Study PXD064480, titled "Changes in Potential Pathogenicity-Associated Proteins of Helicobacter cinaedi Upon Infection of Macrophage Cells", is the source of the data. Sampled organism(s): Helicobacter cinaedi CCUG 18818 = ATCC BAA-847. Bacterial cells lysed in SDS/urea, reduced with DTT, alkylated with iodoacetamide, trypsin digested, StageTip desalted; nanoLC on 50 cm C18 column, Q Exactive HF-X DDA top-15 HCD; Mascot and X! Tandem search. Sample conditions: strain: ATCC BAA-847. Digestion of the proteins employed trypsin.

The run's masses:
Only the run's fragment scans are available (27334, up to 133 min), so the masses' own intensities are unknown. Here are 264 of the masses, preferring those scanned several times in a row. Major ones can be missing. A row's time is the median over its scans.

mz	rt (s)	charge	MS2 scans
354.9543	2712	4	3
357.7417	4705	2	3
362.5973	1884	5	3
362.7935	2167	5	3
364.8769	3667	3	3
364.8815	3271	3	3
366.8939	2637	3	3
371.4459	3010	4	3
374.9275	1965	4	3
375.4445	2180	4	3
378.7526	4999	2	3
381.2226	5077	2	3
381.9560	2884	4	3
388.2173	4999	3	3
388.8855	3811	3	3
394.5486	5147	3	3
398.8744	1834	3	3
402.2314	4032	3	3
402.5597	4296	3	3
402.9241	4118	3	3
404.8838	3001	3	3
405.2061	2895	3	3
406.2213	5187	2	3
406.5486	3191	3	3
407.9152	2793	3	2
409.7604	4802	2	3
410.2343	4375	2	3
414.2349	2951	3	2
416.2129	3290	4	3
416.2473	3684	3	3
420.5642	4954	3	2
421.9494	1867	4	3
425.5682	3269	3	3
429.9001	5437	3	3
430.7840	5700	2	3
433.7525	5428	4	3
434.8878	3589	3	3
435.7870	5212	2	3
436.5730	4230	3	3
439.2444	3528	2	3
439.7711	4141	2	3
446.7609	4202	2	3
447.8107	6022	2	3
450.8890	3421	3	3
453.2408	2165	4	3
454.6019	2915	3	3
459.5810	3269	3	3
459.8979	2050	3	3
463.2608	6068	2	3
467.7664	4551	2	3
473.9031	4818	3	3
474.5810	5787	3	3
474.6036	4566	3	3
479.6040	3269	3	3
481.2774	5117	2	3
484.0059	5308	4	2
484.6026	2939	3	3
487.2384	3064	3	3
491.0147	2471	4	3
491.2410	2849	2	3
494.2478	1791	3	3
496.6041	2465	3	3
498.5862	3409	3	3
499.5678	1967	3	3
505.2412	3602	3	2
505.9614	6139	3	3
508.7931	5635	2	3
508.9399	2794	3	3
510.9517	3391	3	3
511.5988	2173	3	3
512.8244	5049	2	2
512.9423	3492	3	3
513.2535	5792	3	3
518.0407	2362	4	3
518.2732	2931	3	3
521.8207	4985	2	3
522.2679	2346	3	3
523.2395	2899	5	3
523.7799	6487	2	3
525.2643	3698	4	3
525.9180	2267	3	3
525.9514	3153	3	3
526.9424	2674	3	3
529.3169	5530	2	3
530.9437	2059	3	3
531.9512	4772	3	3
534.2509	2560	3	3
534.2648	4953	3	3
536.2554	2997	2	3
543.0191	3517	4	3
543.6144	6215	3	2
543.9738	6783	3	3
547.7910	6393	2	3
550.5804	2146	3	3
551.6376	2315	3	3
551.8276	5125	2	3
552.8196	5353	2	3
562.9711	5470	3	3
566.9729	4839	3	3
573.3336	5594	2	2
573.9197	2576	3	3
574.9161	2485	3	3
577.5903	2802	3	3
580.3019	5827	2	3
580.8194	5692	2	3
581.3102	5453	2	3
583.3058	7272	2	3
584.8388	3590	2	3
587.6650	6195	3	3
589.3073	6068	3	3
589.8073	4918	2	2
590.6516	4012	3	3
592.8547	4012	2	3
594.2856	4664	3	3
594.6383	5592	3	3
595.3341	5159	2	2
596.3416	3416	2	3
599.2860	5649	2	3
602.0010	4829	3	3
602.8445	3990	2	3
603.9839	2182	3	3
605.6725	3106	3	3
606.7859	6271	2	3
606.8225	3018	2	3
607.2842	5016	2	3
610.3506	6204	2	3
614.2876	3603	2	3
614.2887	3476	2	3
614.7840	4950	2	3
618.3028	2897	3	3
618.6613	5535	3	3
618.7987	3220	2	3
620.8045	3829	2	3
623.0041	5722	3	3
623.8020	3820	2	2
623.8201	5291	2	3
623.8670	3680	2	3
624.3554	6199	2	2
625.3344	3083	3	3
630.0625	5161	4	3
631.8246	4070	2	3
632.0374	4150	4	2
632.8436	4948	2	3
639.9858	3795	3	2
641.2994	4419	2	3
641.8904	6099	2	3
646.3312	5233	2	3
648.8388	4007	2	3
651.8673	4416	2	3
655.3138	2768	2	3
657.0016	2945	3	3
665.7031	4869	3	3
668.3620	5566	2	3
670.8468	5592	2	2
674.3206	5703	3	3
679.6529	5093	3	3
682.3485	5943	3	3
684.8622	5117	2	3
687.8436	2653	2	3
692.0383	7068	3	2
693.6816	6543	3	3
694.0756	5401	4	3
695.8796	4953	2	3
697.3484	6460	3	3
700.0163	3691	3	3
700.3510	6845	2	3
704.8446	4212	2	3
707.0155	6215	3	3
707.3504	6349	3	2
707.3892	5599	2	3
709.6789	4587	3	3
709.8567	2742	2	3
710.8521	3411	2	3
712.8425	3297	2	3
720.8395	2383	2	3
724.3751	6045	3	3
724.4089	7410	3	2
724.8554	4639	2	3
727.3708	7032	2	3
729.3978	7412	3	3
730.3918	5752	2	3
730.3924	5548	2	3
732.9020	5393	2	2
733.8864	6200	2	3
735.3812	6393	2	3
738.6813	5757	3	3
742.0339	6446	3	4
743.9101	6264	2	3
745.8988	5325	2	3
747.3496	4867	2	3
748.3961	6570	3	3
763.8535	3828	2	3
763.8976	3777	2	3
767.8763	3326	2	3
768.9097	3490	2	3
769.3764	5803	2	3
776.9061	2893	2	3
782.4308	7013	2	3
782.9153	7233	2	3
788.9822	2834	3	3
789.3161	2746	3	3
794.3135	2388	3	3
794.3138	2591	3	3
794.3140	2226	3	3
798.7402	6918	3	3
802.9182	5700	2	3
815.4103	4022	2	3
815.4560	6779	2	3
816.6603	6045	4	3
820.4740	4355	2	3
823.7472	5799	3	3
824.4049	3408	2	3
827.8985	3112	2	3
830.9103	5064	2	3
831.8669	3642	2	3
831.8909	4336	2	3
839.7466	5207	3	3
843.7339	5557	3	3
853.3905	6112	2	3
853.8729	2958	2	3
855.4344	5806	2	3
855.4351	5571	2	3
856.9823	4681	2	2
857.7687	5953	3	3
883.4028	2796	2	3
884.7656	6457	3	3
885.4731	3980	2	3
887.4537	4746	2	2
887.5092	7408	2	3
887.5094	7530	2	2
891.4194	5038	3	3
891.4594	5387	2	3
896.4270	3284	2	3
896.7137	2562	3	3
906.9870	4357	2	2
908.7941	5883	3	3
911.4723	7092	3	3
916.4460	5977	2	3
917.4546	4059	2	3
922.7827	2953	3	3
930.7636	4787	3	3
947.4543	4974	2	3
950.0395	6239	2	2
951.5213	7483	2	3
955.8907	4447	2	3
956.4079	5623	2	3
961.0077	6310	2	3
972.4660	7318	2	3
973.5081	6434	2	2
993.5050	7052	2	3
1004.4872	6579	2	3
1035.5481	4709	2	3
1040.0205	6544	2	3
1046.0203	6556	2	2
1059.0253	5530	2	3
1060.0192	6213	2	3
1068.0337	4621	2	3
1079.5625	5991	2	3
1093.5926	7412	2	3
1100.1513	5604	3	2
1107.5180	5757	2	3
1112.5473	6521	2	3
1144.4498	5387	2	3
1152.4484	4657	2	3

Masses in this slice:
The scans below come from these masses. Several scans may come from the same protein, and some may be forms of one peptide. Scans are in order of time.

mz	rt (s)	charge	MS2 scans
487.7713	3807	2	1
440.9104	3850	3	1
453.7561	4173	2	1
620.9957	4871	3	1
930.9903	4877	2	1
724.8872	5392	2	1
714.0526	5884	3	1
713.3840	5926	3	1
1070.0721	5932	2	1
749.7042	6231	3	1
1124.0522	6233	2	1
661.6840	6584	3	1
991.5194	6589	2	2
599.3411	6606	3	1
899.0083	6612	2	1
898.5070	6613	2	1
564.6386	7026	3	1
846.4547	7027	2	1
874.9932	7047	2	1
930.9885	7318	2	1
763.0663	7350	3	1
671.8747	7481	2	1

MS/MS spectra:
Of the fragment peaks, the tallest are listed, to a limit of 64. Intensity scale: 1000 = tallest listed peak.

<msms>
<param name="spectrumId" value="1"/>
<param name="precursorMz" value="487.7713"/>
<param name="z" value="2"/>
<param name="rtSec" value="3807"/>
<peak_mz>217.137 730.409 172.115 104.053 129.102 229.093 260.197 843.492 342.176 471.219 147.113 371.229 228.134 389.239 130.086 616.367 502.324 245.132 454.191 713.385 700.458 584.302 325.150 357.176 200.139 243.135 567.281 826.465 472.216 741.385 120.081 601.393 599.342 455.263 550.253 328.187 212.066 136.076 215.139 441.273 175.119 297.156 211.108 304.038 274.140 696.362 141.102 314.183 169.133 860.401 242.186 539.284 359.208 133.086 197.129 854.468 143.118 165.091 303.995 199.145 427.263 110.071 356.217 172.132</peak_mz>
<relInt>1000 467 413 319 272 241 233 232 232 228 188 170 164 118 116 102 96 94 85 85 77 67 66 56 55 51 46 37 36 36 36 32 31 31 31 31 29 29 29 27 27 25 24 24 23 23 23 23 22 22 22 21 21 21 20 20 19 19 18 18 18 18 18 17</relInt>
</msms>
What each peak is: 147.113 [y1 +K]; 260.197 [y2 +I]; 389.239 [y3 +E]; 502.324 [y4 +I]; 616.367 [y5 +N]; 730.409 [y6 +N]; 843.492 [y7 +L]; 245.132 [b2 +ML]; 129.102 [y1-18]; 130.086 [y1-17]; 242.186 [y2-18]; 371.229 [y3-18]; 599.342 [y5-17]; 713.385 [y6-17]; 826.465 [y7-17]; 217.137 [a2]; 200.139 [int. LN-28]; 215.139 [int. IE-28]; 228.134 [int. LN]; 229.093 [int. NN]; 243.135 [int. IE]; 342.176 [int. LNN]; 356.217 [int. IEI]; 357.176 [int. NIE]; 455.263 [int. LNNI]; 471.219 [int. NNIE]; 104.053 [immonium M]
Interpretation: MLNNIEIK (99%)

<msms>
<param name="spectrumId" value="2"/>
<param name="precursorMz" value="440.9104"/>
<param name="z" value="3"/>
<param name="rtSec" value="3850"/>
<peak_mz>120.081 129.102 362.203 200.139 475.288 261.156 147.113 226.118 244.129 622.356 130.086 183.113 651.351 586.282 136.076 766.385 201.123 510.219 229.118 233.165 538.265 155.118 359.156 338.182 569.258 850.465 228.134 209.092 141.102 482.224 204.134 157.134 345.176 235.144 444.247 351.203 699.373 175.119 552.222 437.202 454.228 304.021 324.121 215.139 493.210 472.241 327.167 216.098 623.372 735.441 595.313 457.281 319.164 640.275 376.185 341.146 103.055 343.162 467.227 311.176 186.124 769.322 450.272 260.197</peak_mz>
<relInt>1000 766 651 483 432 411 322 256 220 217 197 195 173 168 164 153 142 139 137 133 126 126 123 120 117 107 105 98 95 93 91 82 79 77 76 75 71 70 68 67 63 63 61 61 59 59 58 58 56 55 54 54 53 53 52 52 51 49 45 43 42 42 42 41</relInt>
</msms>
What each peak is: 147.113 [y1 +K]; 261.156 [y2 +N]; 362.203 [y3 +T]; 475.288 [y4 +I]; 622.356 [y5 +F]; 735.441 [y6 +I]; 850.465 [y7 +D]; 228.134 [b2 +NI]; 343.162 [b3 +D]; 586.282 [b5 +KD]; 699.373 [b6 +I]; 129.102 [y1-18]; 130.086 [y1-17]; 244.129 [y2-17]; 345.176 [y3-17]; 457.281 [y4-18]; 454.228 [b4-17]; 569.258 [b5-17]; 200.139 [a2]; 201.123 [int. ID-28]; 215.139 [int. IT]; 216.098 [int. TN]; 229.118 [int. ID]; 359.156 [int. DKD]; 376.185 [int. DIF]; 472.241 [int. IDKD]; 120.081 [immonium F]
Interpretation: NIDKDIFITNK (99%)

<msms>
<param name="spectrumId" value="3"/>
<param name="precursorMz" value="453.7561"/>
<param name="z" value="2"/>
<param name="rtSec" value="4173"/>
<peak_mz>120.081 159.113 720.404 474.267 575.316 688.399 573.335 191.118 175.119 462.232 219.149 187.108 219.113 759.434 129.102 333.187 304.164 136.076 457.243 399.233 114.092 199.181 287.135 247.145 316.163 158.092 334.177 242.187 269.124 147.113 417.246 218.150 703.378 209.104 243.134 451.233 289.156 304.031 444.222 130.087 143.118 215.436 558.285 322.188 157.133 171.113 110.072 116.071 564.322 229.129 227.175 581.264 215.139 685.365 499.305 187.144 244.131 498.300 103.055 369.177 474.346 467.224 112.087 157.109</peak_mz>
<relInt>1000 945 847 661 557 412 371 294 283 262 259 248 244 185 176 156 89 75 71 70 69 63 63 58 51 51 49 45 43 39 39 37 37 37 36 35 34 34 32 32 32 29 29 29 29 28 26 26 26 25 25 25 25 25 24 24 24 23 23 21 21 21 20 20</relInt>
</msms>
What each peak is: 175.119 [y1 +R]; 304.164 [y2 +E]; 417.246 [y3 +L]; 474.267 [y4 +G]; 573.335 [y5 +V]; 720.404 [y6 +F]; 187.108 [b2 +SV]; 334.177 [b3 +F]; 157.109 [y1-18]; 158.092 [y1-17]; 287.135 [y2-17]; 399.233 [y3-18]; 457.243 [y4-17]; 703.378 [y6-17]; 316.163 [b3-18]; 159.113 [a2]; 143.118 [int. GL-28]; 171.113 [int. GL]; 215.139 [int. LE-28]; 219.149 [int. VF-28]; 243.134 [int. LE]; 247.145 [int. VF]; 112.087 [immonium R-17]; 120.081 [immonium F]
Interpretation: SVFVGLER (99%)

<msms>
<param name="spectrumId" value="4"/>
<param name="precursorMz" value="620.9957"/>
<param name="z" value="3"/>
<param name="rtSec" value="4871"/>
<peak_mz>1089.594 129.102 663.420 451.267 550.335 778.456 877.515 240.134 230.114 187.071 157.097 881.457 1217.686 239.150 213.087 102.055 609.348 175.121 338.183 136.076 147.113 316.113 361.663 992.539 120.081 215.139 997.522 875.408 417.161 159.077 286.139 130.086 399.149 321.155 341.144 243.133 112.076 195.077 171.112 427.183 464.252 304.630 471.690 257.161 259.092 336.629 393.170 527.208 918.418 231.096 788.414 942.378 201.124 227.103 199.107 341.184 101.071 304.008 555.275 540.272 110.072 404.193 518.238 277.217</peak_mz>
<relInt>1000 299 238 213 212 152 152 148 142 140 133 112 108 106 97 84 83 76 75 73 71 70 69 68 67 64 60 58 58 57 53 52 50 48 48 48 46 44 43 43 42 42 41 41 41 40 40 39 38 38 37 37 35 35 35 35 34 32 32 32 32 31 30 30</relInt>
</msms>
What each peak is: 175.121 [y1 +R]; 338.183 [y2 +Y]; 451.267 [y3 +I]; 550.335 [y4 +V]; 663.420 [y5 +L]; 778.456 [y6 +D]; 877.515 [y7 +V]; 992.539 [y8 +D]; 1089.594 [y9 +P]; 1217.686 [y10 +K]; 609.348 [y10^2]; 788.414 [y13^2 +ETQ]; 881.457 [y15^2 +GE]; 157.097 [b2 +VG]; 286.139 [b3 +E]; 321.155 [y2-17]; 129.102 [a2]; 159.077 [int. GE-28]; 187.071 [int. GE]; 213.087 [int. PD]; 230.114 [int. TQ]; 231.096 [int. ET]; 257.161 [int. QK]; 259.092 [int. EE]; 316.113 [int. GEE]; 341.184 [int. KPD]; 417.161 [int. GEET]; 427.183 [int. PDVD]; 101.071 [immonium Q]; 102.055 [immonium E]; 136.076 [immonium Y]
Interpretation: VGEETQKPDVDLVIYR (99%)

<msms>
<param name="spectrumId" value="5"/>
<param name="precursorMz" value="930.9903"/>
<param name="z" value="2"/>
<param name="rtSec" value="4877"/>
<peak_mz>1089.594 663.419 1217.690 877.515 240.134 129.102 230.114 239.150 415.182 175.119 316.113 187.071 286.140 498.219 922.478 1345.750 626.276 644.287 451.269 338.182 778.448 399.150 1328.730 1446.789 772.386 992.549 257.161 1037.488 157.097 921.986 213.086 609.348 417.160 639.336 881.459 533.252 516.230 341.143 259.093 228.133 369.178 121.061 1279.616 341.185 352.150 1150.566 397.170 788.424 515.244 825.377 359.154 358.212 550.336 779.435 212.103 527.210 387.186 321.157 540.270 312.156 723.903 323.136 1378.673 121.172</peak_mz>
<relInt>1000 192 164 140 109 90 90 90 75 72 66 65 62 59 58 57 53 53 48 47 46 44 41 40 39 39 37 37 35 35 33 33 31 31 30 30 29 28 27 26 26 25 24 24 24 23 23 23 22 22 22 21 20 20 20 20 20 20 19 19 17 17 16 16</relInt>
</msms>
Same neutral mass as scan 4, in a different charge state and at about the same time. The peaks in common include that scan's y6, y7, y8, y9, y10, y10^2, y13^2 and y15^2.
What each peak is: 175.119 [y1 +R]; 338.182 [y2 +Y]; 451.269 [y3 +I]; 550.336 [y4 +V]; 663.419 [y5 +L]; 778.448 [y6 +D]; 877.515 [y7 +V]; 992.549 [y8 +D]; 1089.594 [y9 +P]; 1217.690 [y10 +K]; 609.348 [y10^2]; 1345.750 [y11 +Q]; 1446.789 [y12 +T]; 723.903 [y12^2]; 788.424 [y13^2 +E]; 881.459 [y15^2 +GE]; 157.097 [b2 +VG]; 286.140 [b3 +E]; 415.182 [b4 +E]; 516.230 [b5 +T]; 644.287 [b6 +Q]; 772.386 [b7 +K]; 321.157 [y2-17]; 1328.730 [y11-17]; 397.170 [b4-18]; 498.219 [b5-18]; 626.276 [b6-18]; 129.102 [a2]; 387.186 [a4]; 921.986 [precursor-18^2]; 922.478 [precursor-17^2]; 187.071 [int. GE]; 212.103 [int. TQ-18]; 213.086 [int. PD]; 230.114 [int. TQ]; 257.161 [int. QK]; 259.093 [int. EE]; 312.156 [int. PDV]; 316.113 [int. GEE]; 341.143 [int. ETQ-18]; 359.154 [int. ETQ]; 417.160 [int. GEET]; 540.270 [int. PDVDL]; 639.336 [int. PDVDLV]
Interpretation: VGEETQKPDVDLVIYR (99%)

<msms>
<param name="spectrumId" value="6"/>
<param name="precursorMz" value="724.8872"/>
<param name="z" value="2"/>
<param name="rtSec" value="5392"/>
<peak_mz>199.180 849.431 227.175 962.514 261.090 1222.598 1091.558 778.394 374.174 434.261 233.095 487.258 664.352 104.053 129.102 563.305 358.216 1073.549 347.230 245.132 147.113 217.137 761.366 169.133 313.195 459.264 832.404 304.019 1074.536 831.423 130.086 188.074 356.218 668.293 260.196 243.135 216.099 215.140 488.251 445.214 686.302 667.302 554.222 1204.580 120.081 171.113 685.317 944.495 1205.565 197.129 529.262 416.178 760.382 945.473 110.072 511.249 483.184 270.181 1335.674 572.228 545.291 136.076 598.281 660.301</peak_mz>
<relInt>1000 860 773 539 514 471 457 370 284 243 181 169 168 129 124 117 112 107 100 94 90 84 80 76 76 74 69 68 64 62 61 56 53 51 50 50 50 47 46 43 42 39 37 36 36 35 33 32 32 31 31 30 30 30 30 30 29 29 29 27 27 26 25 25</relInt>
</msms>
What each peak is: 147.113 [y1 +K]; 260.196 [y2 +I]; 347.230 [y3 +S]; 434.261 [y4 +S]; 563.305 [y5 +E]; 664.352 [y6 +T]; 778.394 [y7 +N]; 849.431 [y8 +A]; 962.514 [y9 +I]; 1091.558 [y10 +E]; 1222.598 [y11 +M]; 1335.674 [y12 +L]; 227.175 [b2 +LL]; 358.216 [b3 +M]; 487.258 [b4 +E]; 129.102 [y1-18]; 130.086 [y1-17]; 545.291 [y5-18]; 760.382 [y7-18]; 761.366 [y7-17]; 831.423 [y8-18]; 832.404 [y8-17]; 1073.549 [y10-18]; 1074.536 [y10-17]; 1204.580 [y11-18]; 1205.565 [y11-17]; 199.180 [a2]; 459.264 [a4]; 215.140 [int. EI-28]; 216.099 [int. NT]; 217.137 [int. LM-28]; 233.095 [int. ME-28]; 243.135 [int. EI]; 245.132 [int. LM]; 261.090 [int. ME]; 374.174 [int. LME]; 416.178 [int. ANTE]; 445.214 [int. MEIA]; 104.053 [immonium M]
Interpretation: LLMEIANTESSIK (99%)

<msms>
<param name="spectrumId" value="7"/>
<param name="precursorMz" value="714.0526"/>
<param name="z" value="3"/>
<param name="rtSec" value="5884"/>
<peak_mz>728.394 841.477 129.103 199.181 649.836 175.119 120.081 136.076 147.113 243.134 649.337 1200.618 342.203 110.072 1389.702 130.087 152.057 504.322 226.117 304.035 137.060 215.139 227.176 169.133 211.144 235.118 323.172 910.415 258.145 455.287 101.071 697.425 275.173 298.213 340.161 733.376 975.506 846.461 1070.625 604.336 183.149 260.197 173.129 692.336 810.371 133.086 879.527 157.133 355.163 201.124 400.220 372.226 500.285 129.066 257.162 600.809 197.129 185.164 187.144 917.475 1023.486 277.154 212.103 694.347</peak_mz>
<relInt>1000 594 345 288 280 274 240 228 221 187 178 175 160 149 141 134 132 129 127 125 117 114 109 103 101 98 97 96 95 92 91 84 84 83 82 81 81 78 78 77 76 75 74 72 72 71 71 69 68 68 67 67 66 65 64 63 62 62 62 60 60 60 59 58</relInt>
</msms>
What each peak is: 147.113 [y1 +K]; 275.173 [y2 +Q]; 604.336 [y5 +SEI]; 733.376 [y6 +E]; 846.461 [y7 +L]; 975.506 [y8 +E]; 1200.618 [y10 +PQ]; 600.809 [y10^2]; 649.337 [y11^2 +P]; 500.285 [b4]; 728.394 [b6 +LD]; 841.477 [b7 +L]; 129.103 [y1-18]; 130.087 [y1-17]; 257.162 [y2-18]; 258.145 [y2-17]; 323.172 [int. PPQ]; 342.203 [int. LDL]; 355.163 [int. PQE]; 694.347 [int. PPQELE]; 101.071 [immonium Q]; 649.836 [y11^2 isotope]
Interpretation: RITELDLPPQELESEIQK isolated at M+2 (99%)

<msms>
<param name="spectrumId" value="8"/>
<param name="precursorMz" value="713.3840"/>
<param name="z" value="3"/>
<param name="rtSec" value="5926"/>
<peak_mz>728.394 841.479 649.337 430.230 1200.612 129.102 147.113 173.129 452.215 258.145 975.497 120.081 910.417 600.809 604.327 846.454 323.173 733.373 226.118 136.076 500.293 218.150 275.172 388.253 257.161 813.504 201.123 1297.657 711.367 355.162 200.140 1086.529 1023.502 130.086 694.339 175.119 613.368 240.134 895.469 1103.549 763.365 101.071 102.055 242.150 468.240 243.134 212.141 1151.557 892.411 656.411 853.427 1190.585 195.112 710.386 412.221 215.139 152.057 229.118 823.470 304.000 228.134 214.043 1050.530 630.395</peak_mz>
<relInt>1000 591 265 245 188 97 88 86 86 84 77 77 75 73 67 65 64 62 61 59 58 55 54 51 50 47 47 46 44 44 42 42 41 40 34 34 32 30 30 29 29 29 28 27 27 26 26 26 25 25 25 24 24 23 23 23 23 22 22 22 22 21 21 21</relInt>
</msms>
What each peak is: 147.113 [y1 +K]; 275.172 [y2 +Q]; 388.253 [y3 +I]; 604.327 [y5 +SE]; 733.373 [y6 +E]; 846.454 [y7 +L]; 975.497 [y8 +E]; 1103.549 [y9 +Q]; 1200.612 [y10 +P]; 600.809 [y10^2]; 1297.657 [y11 +P]; 649.337 [y11^2]; 613.368 [b5]; 728.394 [b6 +D]; 841.479 [b7 +L]; 129.102 [y1-18]; 130.086 [y1-17]; 257.161 [y2-18]; 258.145 [y2-17]; 1086.529 [y9-17]; 710.386 [b6-18]; 711.367 [b6-17]; 823.470 [b7-18]; 195.112 [int. PP]; 201.123 [int. LD-28]; 215.139 [int. IT]; 226.118 [int. PQ]; 229.118 [int. LD]; 242.150 [int. IQ]; 243.134 [int. EL]; 323.173 [int. PPQ]; 355.162 [int. PQE]; 452.215 [int. PPQE]; 694.339 [int. PPQELE]; 101.071 [immonium Q]; 102.055 [immonium E]
Interpretation: RITELDLPPQELESEIQK (99%)

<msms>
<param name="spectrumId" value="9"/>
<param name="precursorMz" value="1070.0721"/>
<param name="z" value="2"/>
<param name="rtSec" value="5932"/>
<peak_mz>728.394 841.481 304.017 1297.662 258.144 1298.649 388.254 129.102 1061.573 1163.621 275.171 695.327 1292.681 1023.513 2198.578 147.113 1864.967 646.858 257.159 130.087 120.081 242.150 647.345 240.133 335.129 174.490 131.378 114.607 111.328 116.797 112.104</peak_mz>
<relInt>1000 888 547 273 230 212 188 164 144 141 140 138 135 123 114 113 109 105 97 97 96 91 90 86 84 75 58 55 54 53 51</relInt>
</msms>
What each peak is: 147.113 [y1 +K]; 275.171 [y2 +Q]; 388.254 [y3 +I]; 1297.662 [y11]; 728.394 [b6]; 841.481 [b7 +L]; 1292.681 [b11]; 129.102 [y1-18]; 130.087 [y1-17]; 257.159 [y2-18]; 258.144 [y2-17]; 242.150 [int. IQ]
Interpretation: RITELDLPPQELESEIQK isolated at M+1 (90%)

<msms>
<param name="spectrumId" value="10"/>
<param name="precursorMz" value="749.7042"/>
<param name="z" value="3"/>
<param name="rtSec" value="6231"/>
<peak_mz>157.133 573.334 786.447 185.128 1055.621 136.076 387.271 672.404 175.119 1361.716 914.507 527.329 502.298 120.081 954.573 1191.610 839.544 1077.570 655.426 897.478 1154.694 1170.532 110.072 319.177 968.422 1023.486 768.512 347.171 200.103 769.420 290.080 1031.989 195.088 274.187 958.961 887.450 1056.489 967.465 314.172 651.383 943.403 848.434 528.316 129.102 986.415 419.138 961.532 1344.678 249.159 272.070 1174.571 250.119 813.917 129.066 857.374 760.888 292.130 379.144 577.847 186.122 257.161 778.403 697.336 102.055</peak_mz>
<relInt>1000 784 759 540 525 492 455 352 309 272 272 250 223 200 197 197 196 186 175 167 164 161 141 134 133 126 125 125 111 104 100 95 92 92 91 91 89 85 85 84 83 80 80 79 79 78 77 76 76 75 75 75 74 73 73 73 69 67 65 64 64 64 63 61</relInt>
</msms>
What each peak is: 175.119 [y1 +R]; 274.187 [y2 +V]; 387.271 [y3 +I]; 502.298 [y4 +D]; 573.334 [y5 +A]; 672.404 [y6 +V]; 786.447 [y7 +N]; 914.507 [y8 +Q]; 1077.570 [y9 +Y]; 1191.610 [y10 +N]; 1361.716 [y12 +GL]; 778.403 [y14^2 +GH]; 813.917 [y15^2 +A]; 887.450 [y16^2 +F]; 967.465 [y17^2 +C(cam)]; 1031.989 [y18^2 +E]; 185.128 [b2 +AL]; 314.172 [b3 +E]; 943.403 [b9]; 1056.489 [b10 +L]; 1170.532 [b11 +N]; 257.161 [y2-17]; 769.420 [y7-17]; 897.478 [y8-17]; 1174.571 [y10-17]; 1344.678 [y12-17]; 958.961 [y17-17^2]; 1023.486 [y18-17^2]; 157.133 [a2]; 129.066 [int. AG]; 195.088 [int. GH]; 272.070 [int. EC(cam)-18]; 290.080 [int. EC(cam)]; 292.130 [int. YQ]; 379.144 [int. C(cam)FA]; 102.055 [immonium E]; 110.072 [immonium H]; 120.081 [immonium F]; 136.076 [immonium Y]
Interpretation: ALEC(cam)FAGHGLNYQNVADIVR (99%)

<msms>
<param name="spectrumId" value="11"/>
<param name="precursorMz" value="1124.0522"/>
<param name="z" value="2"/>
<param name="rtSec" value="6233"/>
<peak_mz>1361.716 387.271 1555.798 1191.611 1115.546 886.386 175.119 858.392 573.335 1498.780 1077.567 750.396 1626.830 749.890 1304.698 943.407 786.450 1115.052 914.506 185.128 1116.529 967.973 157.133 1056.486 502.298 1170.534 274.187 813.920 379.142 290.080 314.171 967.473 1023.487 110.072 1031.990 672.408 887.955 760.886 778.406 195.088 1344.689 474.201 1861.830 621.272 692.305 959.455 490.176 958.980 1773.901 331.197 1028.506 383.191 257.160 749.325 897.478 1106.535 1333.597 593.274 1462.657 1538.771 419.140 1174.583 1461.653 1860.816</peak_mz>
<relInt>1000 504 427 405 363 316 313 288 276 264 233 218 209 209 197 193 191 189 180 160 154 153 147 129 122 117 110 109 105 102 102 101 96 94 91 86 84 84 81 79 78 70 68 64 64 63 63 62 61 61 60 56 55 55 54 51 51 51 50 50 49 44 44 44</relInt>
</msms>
The same neutral mass as scan 10, in a different charge state and at about the same time. Shared peaks include that scan's y8, y9, y10, y12, y14^2, y15^2, y17^2 and y18^2.
What each peak is: 175.119 [y1 +R]; 274.187 [y2 +V]; 387.271 [y3 +I]; 502.298 [y4 +D]; 573.335 [y5 +A]; 672.408 [y6 +V]; 786.450 [y7 +N]; 914.506 [y8 +Q]; 1077.567 [y9 +Y]; 1191.611 [y10 +N]; 1304.698 [y11 +L]; 1361.716 [y12 +G]; 1498.780 [y13 +H]; 749.890 [y13^2]; 1555.798 [y14 +G]; 778.406 [y14^2]; 1626.830 [y15 +A]; 813.920 [y15^2]; 1773.901 [y16 +F]; 967.473 [y17^2 +C(cam)]; 1031.990 [y18^2 +E]; 185.128 [b2 +AL]; 314.171 [b3 +E]; 474.201 [b4 +C(cam)]; 621.272 [b5 +F]; 692.305 [b6 +A]; 749.325 [b7 +G]; 886.386 [b8 +H]; 943.407 [b9 +G]; 1056.486 [b10 +L]; 1170.534 [b11 +N]; 1333.597 [b12 +Y]; 1461.653 [b13 +Q]; 1860.816 [b17]; 257.160 [y2-17]; 897.478 [y8-17]; 1174.583 [y10-17]; 1344.689 [y12-17]; 1538.771 [y14-17]; 1023.487 [y18-17^2]; 157.133 [a2]; 593.274 [a5]; 858.392 [a8]; 1115.052 [precursor-18^2]; 1115.546 [precursor-17^2]; 195.088 [int. GH]; 290.080 [int. EC(cam)]; 379.142 [int. C(cam)FA]; 110.072 [immonium H]; 750.396 [y13^2 isotope]; 967.973 [y17^2 isotope]; 1462.657 [b13 isotope]; 1861.830 [b17 isotope]
Interpretation: ALEC(cam)FAGHGLNYQNVADIVR (99%)

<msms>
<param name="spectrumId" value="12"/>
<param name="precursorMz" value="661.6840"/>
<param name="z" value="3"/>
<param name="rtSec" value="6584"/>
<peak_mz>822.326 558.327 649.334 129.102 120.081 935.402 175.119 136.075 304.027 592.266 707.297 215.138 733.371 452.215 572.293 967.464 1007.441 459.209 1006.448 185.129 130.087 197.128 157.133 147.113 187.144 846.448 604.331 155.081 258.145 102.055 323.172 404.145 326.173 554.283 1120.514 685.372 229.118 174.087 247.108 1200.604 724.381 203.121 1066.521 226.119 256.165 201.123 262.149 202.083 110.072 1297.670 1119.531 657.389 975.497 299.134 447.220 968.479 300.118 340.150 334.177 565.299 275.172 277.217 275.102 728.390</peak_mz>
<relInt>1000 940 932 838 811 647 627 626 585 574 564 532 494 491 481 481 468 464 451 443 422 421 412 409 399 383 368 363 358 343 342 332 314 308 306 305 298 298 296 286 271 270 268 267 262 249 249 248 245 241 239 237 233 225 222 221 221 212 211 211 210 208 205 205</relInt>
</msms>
What each peak is: 147.113 [y1 +K]; 275.172 [y2 +Q]; 604.331 [y5 +SEI]; 733.371 [y6 +E]; 846.448 [y7 +L]; 975.497 [y8 +E]; 1200.604 [y10 +PQ]; 1297.670 [y11 +P]; 649.334 [y11^2]; 215.138 [b2 +IT]; 572.293 [b5 +ELD]; 685.372 [b6 +L]; 129.102 [y1-18]; 130.087 [y1-17]; 258.145 [y2-17]; 197.128 [b2-18]; 326.173 [b3-18]; 554.283 [b5-18]; 187.144 [a2]; 323.172 [int. PPQ]; 452.215 [int. PPQE]; 459.209 [int. TELD]; 565.299 [int. PPQEL]; 102.055 [immonium E]
Interpretation: ITELDLPPQELESEIQK isolated at M+1 (98%)

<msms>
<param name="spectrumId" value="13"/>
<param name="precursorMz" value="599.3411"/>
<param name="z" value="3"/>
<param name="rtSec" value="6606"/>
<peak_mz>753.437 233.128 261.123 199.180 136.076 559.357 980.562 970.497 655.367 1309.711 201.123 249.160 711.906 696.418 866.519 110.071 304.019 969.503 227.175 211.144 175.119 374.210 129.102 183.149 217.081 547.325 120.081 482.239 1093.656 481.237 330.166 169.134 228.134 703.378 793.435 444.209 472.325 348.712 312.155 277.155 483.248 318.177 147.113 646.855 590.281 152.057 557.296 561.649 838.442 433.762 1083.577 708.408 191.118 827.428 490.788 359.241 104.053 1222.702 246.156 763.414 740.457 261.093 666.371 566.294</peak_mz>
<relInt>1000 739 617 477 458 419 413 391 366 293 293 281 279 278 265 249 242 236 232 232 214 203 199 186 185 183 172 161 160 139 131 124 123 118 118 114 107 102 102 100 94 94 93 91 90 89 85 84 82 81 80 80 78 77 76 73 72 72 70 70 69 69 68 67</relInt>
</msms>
What each peak is: 175.119 [y1 +R]; 246.156 [y2 +A]; 359.241 [y3 +I]; 472.325 [y4 +I]; 559.357 [y5 +S]; 696.418 [y6 +H]; 348.712 [y6^2]; 753.437 [y7 +G]; 866.519 [y8 +I]; 433.762 [y8^2]; 980.562 [y9 +N]; 490.788 [y9^2]; 1093.656 [y10 +L]; 547.325 [y10^2]; 1222.702 [y11 +E]; 1309.711 [y12 +S]; 655.367 [y12^2]; 711.906 [y13^2 +I]; 793.435 [y14^2 +Y]; 561.649 [y15^3 +P]; 211.144 [b2 +IP]; 374.210 [b3 +Y]; 703.378 [b6 +ISE]; 646.855 [y12-17^2]; 1083.577 [b10-17]; 183.149 [a2]; 199.180 [int. II-28]; 201.123 [int. IS]; 217.081 [int. SE]; 227.175 [int. II]; 228.134 [int. LN]; 233.128 [int. PY-28]; 249.160 [int. YI-28]; 261.123 [int. PY]; 277.155 [int. YI]; 312.155 [int. ISE-18]; 330.166 [int. ISE]; 444.209 [int. SELN]; 590.281 [int. PYISE]; 110.071 [immonium H]; 136.076 [immonium Y]
Interpretation: IPYISELNIGHSIIAR (99%)

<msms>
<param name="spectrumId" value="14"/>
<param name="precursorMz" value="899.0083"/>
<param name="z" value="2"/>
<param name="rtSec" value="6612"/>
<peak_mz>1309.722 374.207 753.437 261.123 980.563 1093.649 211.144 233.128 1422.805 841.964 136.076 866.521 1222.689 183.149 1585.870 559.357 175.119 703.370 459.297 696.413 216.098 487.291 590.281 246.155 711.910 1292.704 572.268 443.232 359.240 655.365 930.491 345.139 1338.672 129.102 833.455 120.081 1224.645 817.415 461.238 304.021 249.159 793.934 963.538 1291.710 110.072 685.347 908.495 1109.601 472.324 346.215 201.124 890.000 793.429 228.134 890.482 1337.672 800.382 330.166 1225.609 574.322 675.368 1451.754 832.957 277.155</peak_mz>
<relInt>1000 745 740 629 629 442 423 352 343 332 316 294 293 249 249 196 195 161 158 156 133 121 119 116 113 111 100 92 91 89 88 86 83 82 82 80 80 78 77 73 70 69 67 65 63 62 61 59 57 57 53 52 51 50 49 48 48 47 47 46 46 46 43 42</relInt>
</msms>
What each peak is: 175.119 [y1 +R]; 246.155 [y2 +A]; 359.240 [y3 +I]; 472.324 [y4 +I]; 559.357 [y5 +S]; 696.413 [y6 +H]; 753.437 [y7 +G]; 866.521 [y8 +I]; 980.563 [y9 +N]; 1093.649 [y10 +L]; 1222.689 [y11 +E]; 1309.722 [y12 +S]; 655.365 [y12^2]; 1422.805 [y13 +I]; 711.910 [y13^2]; 1585.870 [y14 +Y]; 841.964 [y15^2 +P]; 211.144 [b2 +IP]; 374.207 [b3 +Y]; 487.291 [b4 +I]; 574.322 [b5 +S]; 703.370 [b6 +E]; 930.491 [b8 +LN]; 963.538 [y9-17]; 1291.710 [y12-18]; 1292.704 [y12-17]; 832.957 [y15-18^2]; 833.455 [y15-17^2]; 183.149 [a2]; 346.215 [a3]; 459.297 [a4]; 675.368 [a6]; 890.000 [precursor-17^2]; 201.124 [int. IS]; 228.134 [int. LN]; 233.128 [int. PY-28]; 249.159 [int. YI-28]; 261.123 [int. PY]; 277.155 [int. YI]; 330.166 [int. ISE]; 461.238 [int. PYIS]; 590.281 [int. PYISE]; 110.072 [immonium H]; 136.076 [immonium Y]
Interpretation: IPYISELNIGHSIIAR isolated at M+1 (99%)

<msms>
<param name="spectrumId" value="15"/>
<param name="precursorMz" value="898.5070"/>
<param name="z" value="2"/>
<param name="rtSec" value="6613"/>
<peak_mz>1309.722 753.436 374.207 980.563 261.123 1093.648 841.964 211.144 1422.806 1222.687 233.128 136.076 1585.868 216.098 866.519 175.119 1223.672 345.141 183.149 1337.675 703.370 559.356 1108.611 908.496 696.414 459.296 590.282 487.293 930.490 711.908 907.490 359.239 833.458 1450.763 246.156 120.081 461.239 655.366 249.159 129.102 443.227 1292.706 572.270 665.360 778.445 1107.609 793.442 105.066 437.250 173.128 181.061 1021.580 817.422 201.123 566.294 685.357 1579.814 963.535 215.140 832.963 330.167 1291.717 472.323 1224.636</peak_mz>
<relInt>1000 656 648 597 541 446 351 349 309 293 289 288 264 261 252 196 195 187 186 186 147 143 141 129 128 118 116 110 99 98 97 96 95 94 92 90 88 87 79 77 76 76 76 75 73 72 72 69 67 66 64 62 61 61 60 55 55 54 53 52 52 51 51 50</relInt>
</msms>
The same neutral mass as scan 13, at another charge and at about the same time. The peaks in common include that scan's y8, y9, y10, y11, y12, y12^2, y13^2 and y14^2.
What each peak is: 175.119 [y1 +R]; 246.156 [y2 +A]; 359.239 [y3 +I]; 472.323 [y4 +I]; 559.356 [y5 +S]; 696.414 [y6 +H]; 753.436 [y7 +G]; 866.519 [y8 +I]; 980.563 [y9 +N]; 1093.648 [y10 +L]; 1222.687 [y11 +E]; 1309.722 [y12 +S]; 655.366 [y12^2]; 1422.806 [y13 +I]; 711.908 [y13^2]; 1585.868 [y14 +Y]; 793.442 [y14^2]; 841.964 [y15^2 +P]; 211.144 [b2 +IP]; 374.207 [b3 +Y]; 487.293 [b4 +I]; 703.370 [b6 +SE]; 930.490 [b8 +LN]; 963.535 [y9-17]; 1291.717 [y12-18]; 1292.706 [y12-17]; 832.963 [y15-18^2]; 833.458 [y15-17^2]; 685.357 [b6-18]; 183.149 [a2]; 459.296 [a4]; 173.128 [int. IS-28]; 201.123 [int. IS]; 233.128 [int. PY-28]; 261.123 [int. PY]; 330.167 [int. ISE]; 461.239 [int. PYIS]; 590.282 [int. PYISE]; 136.076 [immonium Y]
Interpretation: IPYISELNIGHSIIAR (99%)

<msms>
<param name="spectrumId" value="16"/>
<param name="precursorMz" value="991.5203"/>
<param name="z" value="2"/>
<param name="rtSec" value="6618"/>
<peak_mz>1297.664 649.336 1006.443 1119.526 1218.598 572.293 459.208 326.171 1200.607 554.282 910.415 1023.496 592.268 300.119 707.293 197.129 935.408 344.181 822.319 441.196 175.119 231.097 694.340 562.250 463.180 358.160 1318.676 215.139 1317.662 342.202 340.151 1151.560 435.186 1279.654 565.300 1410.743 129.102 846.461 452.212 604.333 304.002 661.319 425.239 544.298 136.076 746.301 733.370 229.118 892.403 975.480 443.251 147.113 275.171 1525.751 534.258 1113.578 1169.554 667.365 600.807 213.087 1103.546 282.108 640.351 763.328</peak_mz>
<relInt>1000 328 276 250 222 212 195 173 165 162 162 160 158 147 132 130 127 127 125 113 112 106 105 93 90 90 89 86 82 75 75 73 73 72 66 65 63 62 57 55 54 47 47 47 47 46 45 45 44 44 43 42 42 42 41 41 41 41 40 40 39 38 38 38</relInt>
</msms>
Compared with scan 8, this peptide measures about 156.10 Da lighter. Recurring here: that scan's y5, y6, y7, y9, y10, y10^2, y11 and y11^2. Shifted by that mass: scan 8's b6 to 572.293 (b5 here).
What each peak is: 147.113 [y1 +K]; 275.171 [y2 +Q]; 604.333 [y5 +SEI]; 733.370 [y6 +E]; 846.461 [y7 +L]; 1103.546 [y9 +QE]; 1200.607 [y10 +P]; 600.807 [y10^2]; 1297.664 [y11 +P]; 649.336 [y11^2]; 1410.743 [y12 +L]; 1525.751 [y13 +D]; 215.139 [b2 +IT]; 344.181 [b3 +E]; 572.293 [b5 +LD]; 129.102 [y1-18]; 1279.654 [y11-18]; 197.129 [b2-18]; 326.171 [b3-18]; 554.282 [b5-18]; 667.365 [b6-18]; 544.298 [a5]; 213.087 [int. TE-18]; 229.118 [int. LD]; 231.097 [int. TE]; 340.151 [int. ELD-18]; 342.202 [int. LDL]; 358.160 [int. ELD]; 452.212 [int. PPQE]; 459.208 [int. TELD]; 565.300 [int. PPQEL]; 694.340 [int. PPQELE]
Interpretation: ITELDLPPQELESEIQK (99%)
Likely interfering peptide: NSPSDYVVLAIDDSNTDR, 2+, precursor 990.96. Ions: 175.119 [y1]; 592.268 [y5]; 707.293 [y6]; 763.328 [b7]; 822.319 [y7]; 935.408 [y8]; 975.480 [b9]; 1006.443 [y9]; 1119.526 [y10]; 1218.598 [y11]; 1317.662 [y12]

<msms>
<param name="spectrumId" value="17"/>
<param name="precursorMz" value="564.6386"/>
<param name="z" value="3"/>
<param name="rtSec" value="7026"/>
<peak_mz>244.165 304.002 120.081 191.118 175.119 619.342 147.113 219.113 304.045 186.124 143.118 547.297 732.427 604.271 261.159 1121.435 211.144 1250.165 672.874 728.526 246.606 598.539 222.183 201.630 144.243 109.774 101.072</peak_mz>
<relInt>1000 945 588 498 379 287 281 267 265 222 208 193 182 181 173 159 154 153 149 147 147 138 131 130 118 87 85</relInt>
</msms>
What each peak is: 147.113 [y1 +K]; 244.165 [y2 +P]; 619.342 [y5 +FID]; 732.427 [y6 +L]; 672.874 [y13^2]; 219.113 [b2 +AF]; 604.271 [b6]; 191.118 [a2]; 261.159 [int. LF]; 101.072 [immonium Q]; 120.081 [immonium F]
Interpretation: AFEAQGIATALFIDPK (90%)

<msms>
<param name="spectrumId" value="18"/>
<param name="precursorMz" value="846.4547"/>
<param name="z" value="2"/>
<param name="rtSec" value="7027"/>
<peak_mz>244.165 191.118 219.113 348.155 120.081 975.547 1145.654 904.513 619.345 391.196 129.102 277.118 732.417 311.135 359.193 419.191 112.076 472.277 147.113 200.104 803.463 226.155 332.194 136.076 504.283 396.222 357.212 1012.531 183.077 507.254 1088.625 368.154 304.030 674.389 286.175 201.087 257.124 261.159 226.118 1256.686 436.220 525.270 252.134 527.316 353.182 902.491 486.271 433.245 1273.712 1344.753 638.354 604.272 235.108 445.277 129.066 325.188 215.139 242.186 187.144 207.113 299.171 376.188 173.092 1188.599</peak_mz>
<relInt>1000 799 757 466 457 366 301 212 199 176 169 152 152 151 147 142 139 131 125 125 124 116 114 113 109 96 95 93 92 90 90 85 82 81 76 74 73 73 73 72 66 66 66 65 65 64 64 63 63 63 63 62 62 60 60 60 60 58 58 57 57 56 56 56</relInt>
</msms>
Same neutral mass as scan 17, at another charge and at about the same time. The peaks in common include that scan's b2, b6, y1, y2 and y5.
What each peak is: 147.113 [y1 +K]; 244.165 [y2 +P]; 359.193 [y3 +D]; 472.277 [y4 +I]; 619.345 [y5 +F]; 803.463 [y7 +AL]; 904.513 [y8 +T]; 975.547 [y9 +A]; 1088.625 [y10 +I]; 1145.654 [y11 +G]; 1273.712 [y12 +Q]; 1344.753 [y13 +A]; 219.113 [b2 +AF]; 348.155 [b3 +E]; 419.191 [b4 +A]; 604.272 [b6 +QG]; 129.102 [y1-18]; 226.155 [y2-18]; 1256.686 [y12-17]; 191.118 [a2]; 391.196 [a4]; 173.092 [int. AT]; 183.077 [int. EA-18]; 200.104 [int. AQ]; 201.087 [int. EA]; 257.124 [int. AQG]; 261.159 [int. LF]; 277.118 [int. FE]; 286.175 [int. IAT]; 299.171 [int. QGI]; 332.194 [int. ALF]; 357.212 [int. IATA]; 376.188 [int. FID]; 433.245 [int. TALF]; 120.081 [immonium F]
Interpretation: AFEAQGIATALFIDPK (99%)

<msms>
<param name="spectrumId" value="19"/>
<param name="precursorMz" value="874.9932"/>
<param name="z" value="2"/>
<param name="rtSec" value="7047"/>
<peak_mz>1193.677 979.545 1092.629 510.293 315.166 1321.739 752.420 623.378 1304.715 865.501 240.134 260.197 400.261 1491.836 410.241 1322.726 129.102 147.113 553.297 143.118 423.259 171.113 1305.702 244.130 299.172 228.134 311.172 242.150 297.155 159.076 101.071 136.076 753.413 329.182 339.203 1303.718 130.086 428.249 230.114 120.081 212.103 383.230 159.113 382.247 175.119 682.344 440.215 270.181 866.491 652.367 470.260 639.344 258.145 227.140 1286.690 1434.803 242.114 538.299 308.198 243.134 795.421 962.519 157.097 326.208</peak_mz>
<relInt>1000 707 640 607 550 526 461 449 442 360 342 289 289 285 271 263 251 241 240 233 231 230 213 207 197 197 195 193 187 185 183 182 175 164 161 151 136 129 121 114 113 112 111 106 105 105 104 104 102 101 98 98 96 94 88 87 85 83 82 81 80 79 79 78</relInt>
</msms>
What each peak is: 147.113 [y1 +K]; 260.197 [y2 +I]; 423.259 [y3 +Y]; 329.182 [b3 +ISQ]; 129.102 [y1-18]; 130.086 [y1-17]; 553.297 [y4-17]; 311.172 [b3-18]; 866.491 [precursor-17^2]; 101.071 [immonium Q]; 120.081 [immonium F]; 136.076 [immonium Y]
Interpretation: ISQIPHFKDLFYIK (30%); or other (70%)

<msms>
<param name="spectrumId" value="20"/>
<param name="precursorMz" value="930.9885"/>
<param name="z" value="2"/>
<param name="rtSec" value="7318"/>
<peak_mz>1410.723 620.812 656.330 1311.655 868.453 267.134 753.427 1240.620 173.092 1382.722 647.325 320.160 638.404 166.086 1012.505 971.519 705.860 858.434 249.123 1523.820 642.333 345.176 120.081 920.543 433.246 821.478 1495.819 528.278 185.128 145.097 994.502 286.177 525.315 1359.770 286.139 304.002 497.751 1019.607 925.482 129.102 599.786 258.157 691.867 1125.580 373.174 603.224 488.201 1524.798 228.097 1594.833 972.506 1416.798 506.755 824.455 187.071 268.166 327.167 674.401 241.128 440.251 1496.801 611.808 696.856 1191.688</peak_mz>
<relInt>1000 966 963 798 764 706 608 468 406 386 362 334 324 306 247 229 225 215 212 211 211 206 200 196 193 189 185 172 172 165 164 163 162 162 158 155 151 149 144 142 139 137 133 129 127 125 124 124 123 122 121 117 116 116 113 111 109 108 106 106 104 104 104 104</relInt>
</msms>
What each peak is: 286.139 [b3 +VGE]; 599.786 [b11^2]; 1311.655 [b12 +L]; 656.330 [b12^2]; 1410.723 [b13 +V]; 705.860 [b13^2]; 1523.820 [b14 +I]; 647.325 [b12-18^2]; 696.856 [b13-18^2]; 129.102 [a2]; 1382.722 [a13]; 1495.819 [a14]; 440.251 [int. KPDV]; 488.201 [int. EETQ]
Interpretation: VGEETQKPDVDLVIYR (45%); or other (55%)

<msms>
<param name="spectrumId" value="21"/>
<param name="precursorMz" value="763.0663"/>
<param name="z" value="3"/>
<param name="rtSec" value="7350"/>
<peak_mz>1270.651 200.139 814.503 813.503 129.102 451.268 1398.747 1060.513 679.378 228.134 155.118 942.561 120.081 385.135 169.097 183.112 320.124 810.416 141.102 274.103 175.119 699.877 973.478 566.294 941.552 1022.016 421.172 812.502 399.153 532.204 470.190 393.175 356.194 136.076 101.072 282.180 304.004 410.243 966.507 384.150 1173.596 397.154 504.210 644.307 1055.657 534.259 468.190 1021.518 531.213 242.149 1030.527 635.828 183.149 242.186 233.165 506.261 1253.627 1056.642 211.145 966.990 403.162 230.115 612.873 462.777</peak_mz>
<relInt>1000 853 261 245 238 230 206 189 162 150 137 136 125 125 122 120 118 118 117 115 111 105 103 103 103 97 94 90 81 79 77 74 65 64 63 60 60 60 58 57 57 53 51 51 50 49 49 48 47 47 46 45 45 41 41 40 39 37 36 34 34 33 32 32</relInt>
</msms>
What each peak is: 175.119 [y1 +R]; 451.268 [y3 +YI]; 566.294 [y4 +D]; 679.378 [y5 +L]; 810.416 [y6 +M]; 973.478 [y7 +Y]; 1060.513 [y8 +S]; 1173.596 [y9 +L]; 1270.651 [y10 +P]; 635.828 [y10^2]; 1398.747 [y11 +K]; 699.877 [y11^2]; 966.507 [y16^2]; 1030.527 [y17^2 +Q]; 228.134 [b2 +NI]; 356.194 [b3 +Q]; 1253.627 [y10-17]; 1021.518 [y17-18^2]; 1022.016 [y17-17^2]; 200.139 [a2]; 183.149 [int. PL-28]; 211.145 [int. PL]; 230.115 [int. QT]; 242.149 [int. IQ]; 242.186 [int. IK]; 274.103 [int. TGD]; 320.124 [int. GDF]; 421.172 [int. TGDF]; 101.072 [immonium Q]; 120.081 [immonium F]; 136.076 [immonium Y]
Interpretation: NIQTGDFIKPLSYMLDYIR (99%)

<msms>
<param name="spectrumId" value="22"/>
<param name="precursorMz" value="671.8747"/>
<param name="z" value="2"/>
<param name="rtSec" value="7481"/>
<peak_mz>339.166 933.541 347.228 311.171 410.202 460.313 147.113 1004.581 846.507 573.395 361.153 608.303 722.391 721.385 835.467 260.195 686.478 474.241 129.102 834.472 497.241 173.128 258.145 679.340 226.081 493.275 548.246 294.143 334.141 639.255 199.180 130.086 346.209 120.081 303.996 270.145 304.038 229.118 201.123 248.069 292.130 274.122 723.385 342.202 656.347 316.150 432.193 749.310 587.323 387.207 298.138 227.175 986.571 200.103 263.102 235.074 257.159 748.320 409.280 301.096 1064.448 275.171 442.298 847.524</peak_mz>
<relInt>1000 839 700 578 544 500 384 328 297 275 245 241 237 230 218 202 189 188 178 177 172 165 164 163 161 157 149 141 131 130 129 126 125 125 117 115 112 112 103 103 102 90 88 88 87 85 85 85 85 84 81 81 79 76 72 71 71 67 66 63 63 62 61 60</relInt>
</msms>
What each peak is: 147.113 [y1 +K]; 260.195 [y2 +L]; 347.228 [y3 +S]; 460.313 [y4 +L]; 573.395 [y5 +I]; 686.478 [y6 +L]; 846.507 [y7 +C(cam)]; 933.541 [y8 +S]; 1004.581 [y9 +A]; 226.081 [b2 +(pyro)-QN]; 339.166 [b3 +L]; 410.202 [b4 +A]; 129.102 [y1-18]; 130.086 [y1-17]; 442.298 [y4-18]; 986.571 [y9-18]; 639.255 [b6-18]; 311.171 [a3]; 173.128 [int. LS-28]; 199.180 [int. LI-28]; 201.123 [int. LS]; 227.175 [int. LI]; 248.069 [int. SC(cam)]; 274.122 [int. C(cam)L]; 361.153 [int. SC(cam)L]; 387.207 [int. C(cam)LI]; 432.193 [int. LASC(cam)]; 474.241 [int. SC(cam)LI]
Interpretation: (pyro)-QNLASC(cam)LILSLK (99%)
Likely interfering peptide: LDSM(ox)VGELDSILLDFAQK, 3+, precursor 670.68. Ions: 229.118 [b2]; 275.171 [y2]; 316.150 [b3]; 346.209 [y3]; 493.275 [y4]; 608.303 [y5]; 721.385 [y6]; 748.320 [b7]; 834.472 [y7]

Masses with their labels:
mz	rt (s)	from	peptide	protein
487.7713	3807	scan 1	MLNNIEIK	BsaWI restriction endonuclease type 2 domain-containing protein (A0AAI8QGD8)
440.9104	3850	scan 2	NIDKDIFITNK	BsaWI restriction endonuclease type 2 domain-containing protein (A0AAI8QGD8)
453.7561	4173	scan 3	SVFVGLER	pdxJ
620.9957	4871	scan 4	VGEETQKPDVDLVIYR	BsaWI restriction endonuclease type 2 domain-containing protein (A0AAI8QGD8)
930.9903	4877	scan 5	VGEETQKPDVDLVIYR	BsaWI restriction endonuclease type 2 domain-containing protein (A0AAI8QGD8)
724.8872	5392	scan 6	LLMEIANTESSIK	BsaWI restriction endonuclease type 2 domain-containing protein (A0AAI8QGD8)
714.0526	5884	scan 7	RITELDLPPQELESEIQK isolated at M+2	pdxJ
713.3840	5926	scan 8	RITELDLPPQELESEIQK	pdxJ
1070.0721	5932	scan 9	RITELDLPPQELESEIQK isolated at M+1	pdxJ
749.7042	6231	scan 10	ALEC(cam)FAGHGLNYQNVADIVR	pdxJ
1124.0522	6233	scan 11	ALEC(cam)FAGHGLNYQNVADIVR	pdxJ
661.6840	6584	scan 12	ITELDLPPQELESEIQK isolated at M+1	pdxJ
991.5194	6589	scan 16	ITELDLPPQELESEIQK	pdxJ
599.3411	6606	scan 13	IPYISELNIGHSIIAR	pdxJ
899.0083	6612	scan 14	IPYISELNIGHSIIAR isolated at M+1	pdxJ
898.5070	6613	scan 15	IPYISELNIGHSIIAR	pdxJ
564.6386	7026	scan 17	AFEAQGIATALFIDPK	pdxJ
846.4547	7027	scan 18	AFEAQGIATALFIDPK	pdxJ
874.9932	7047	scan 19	ISQIPHFKDLFYIK (only a guess)	BsaWI restriction endonuclease type 2 domain-containing protein (A0AAI8QGD8), if the peptide is right
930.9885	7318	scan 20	VGEETQKPDVDLVIYR (only a guess)	BsaWI restriction endonuclease type 2 domain-containing protein (A0AAI8QGD8), if the peptide is right
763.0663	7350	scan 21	NIQTGDFIKPLSYMLDYIR	BsaWI restriction endonuclease type 2 domain-containing protein (A0AAI8QGD8)
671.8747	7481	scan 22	(pyro)-QNLASC(cam)LILSLK	BsaWI restriction endonuclease type 2 domain-containing protein (A0AAI8QGD8)

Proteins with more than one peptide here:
- Scans 1, 2, 4, 5, 6, 21 and 22: 6 peptides of BsaWI restriction endonuclease type 2 domain-containing protein (HCBAA847_0387, A0AAI8QGD8). These scans cover residues 1-8, 99-109, 124-139, 144-155, 170-182 and 228-246 of its 249 residues. Scans 19 and 20 may belong here too.
- Scans 3, 7, 8, 9, 10, 11, 12, 13, 14, 15, 16, 17 and 18: 6 peptides of Pyridoxine 5'-phosphate synthase (pdxJ, A0AAI8QHU6). These scans cover residues 119-134, 173-190 and 210-253 of its 265 residues.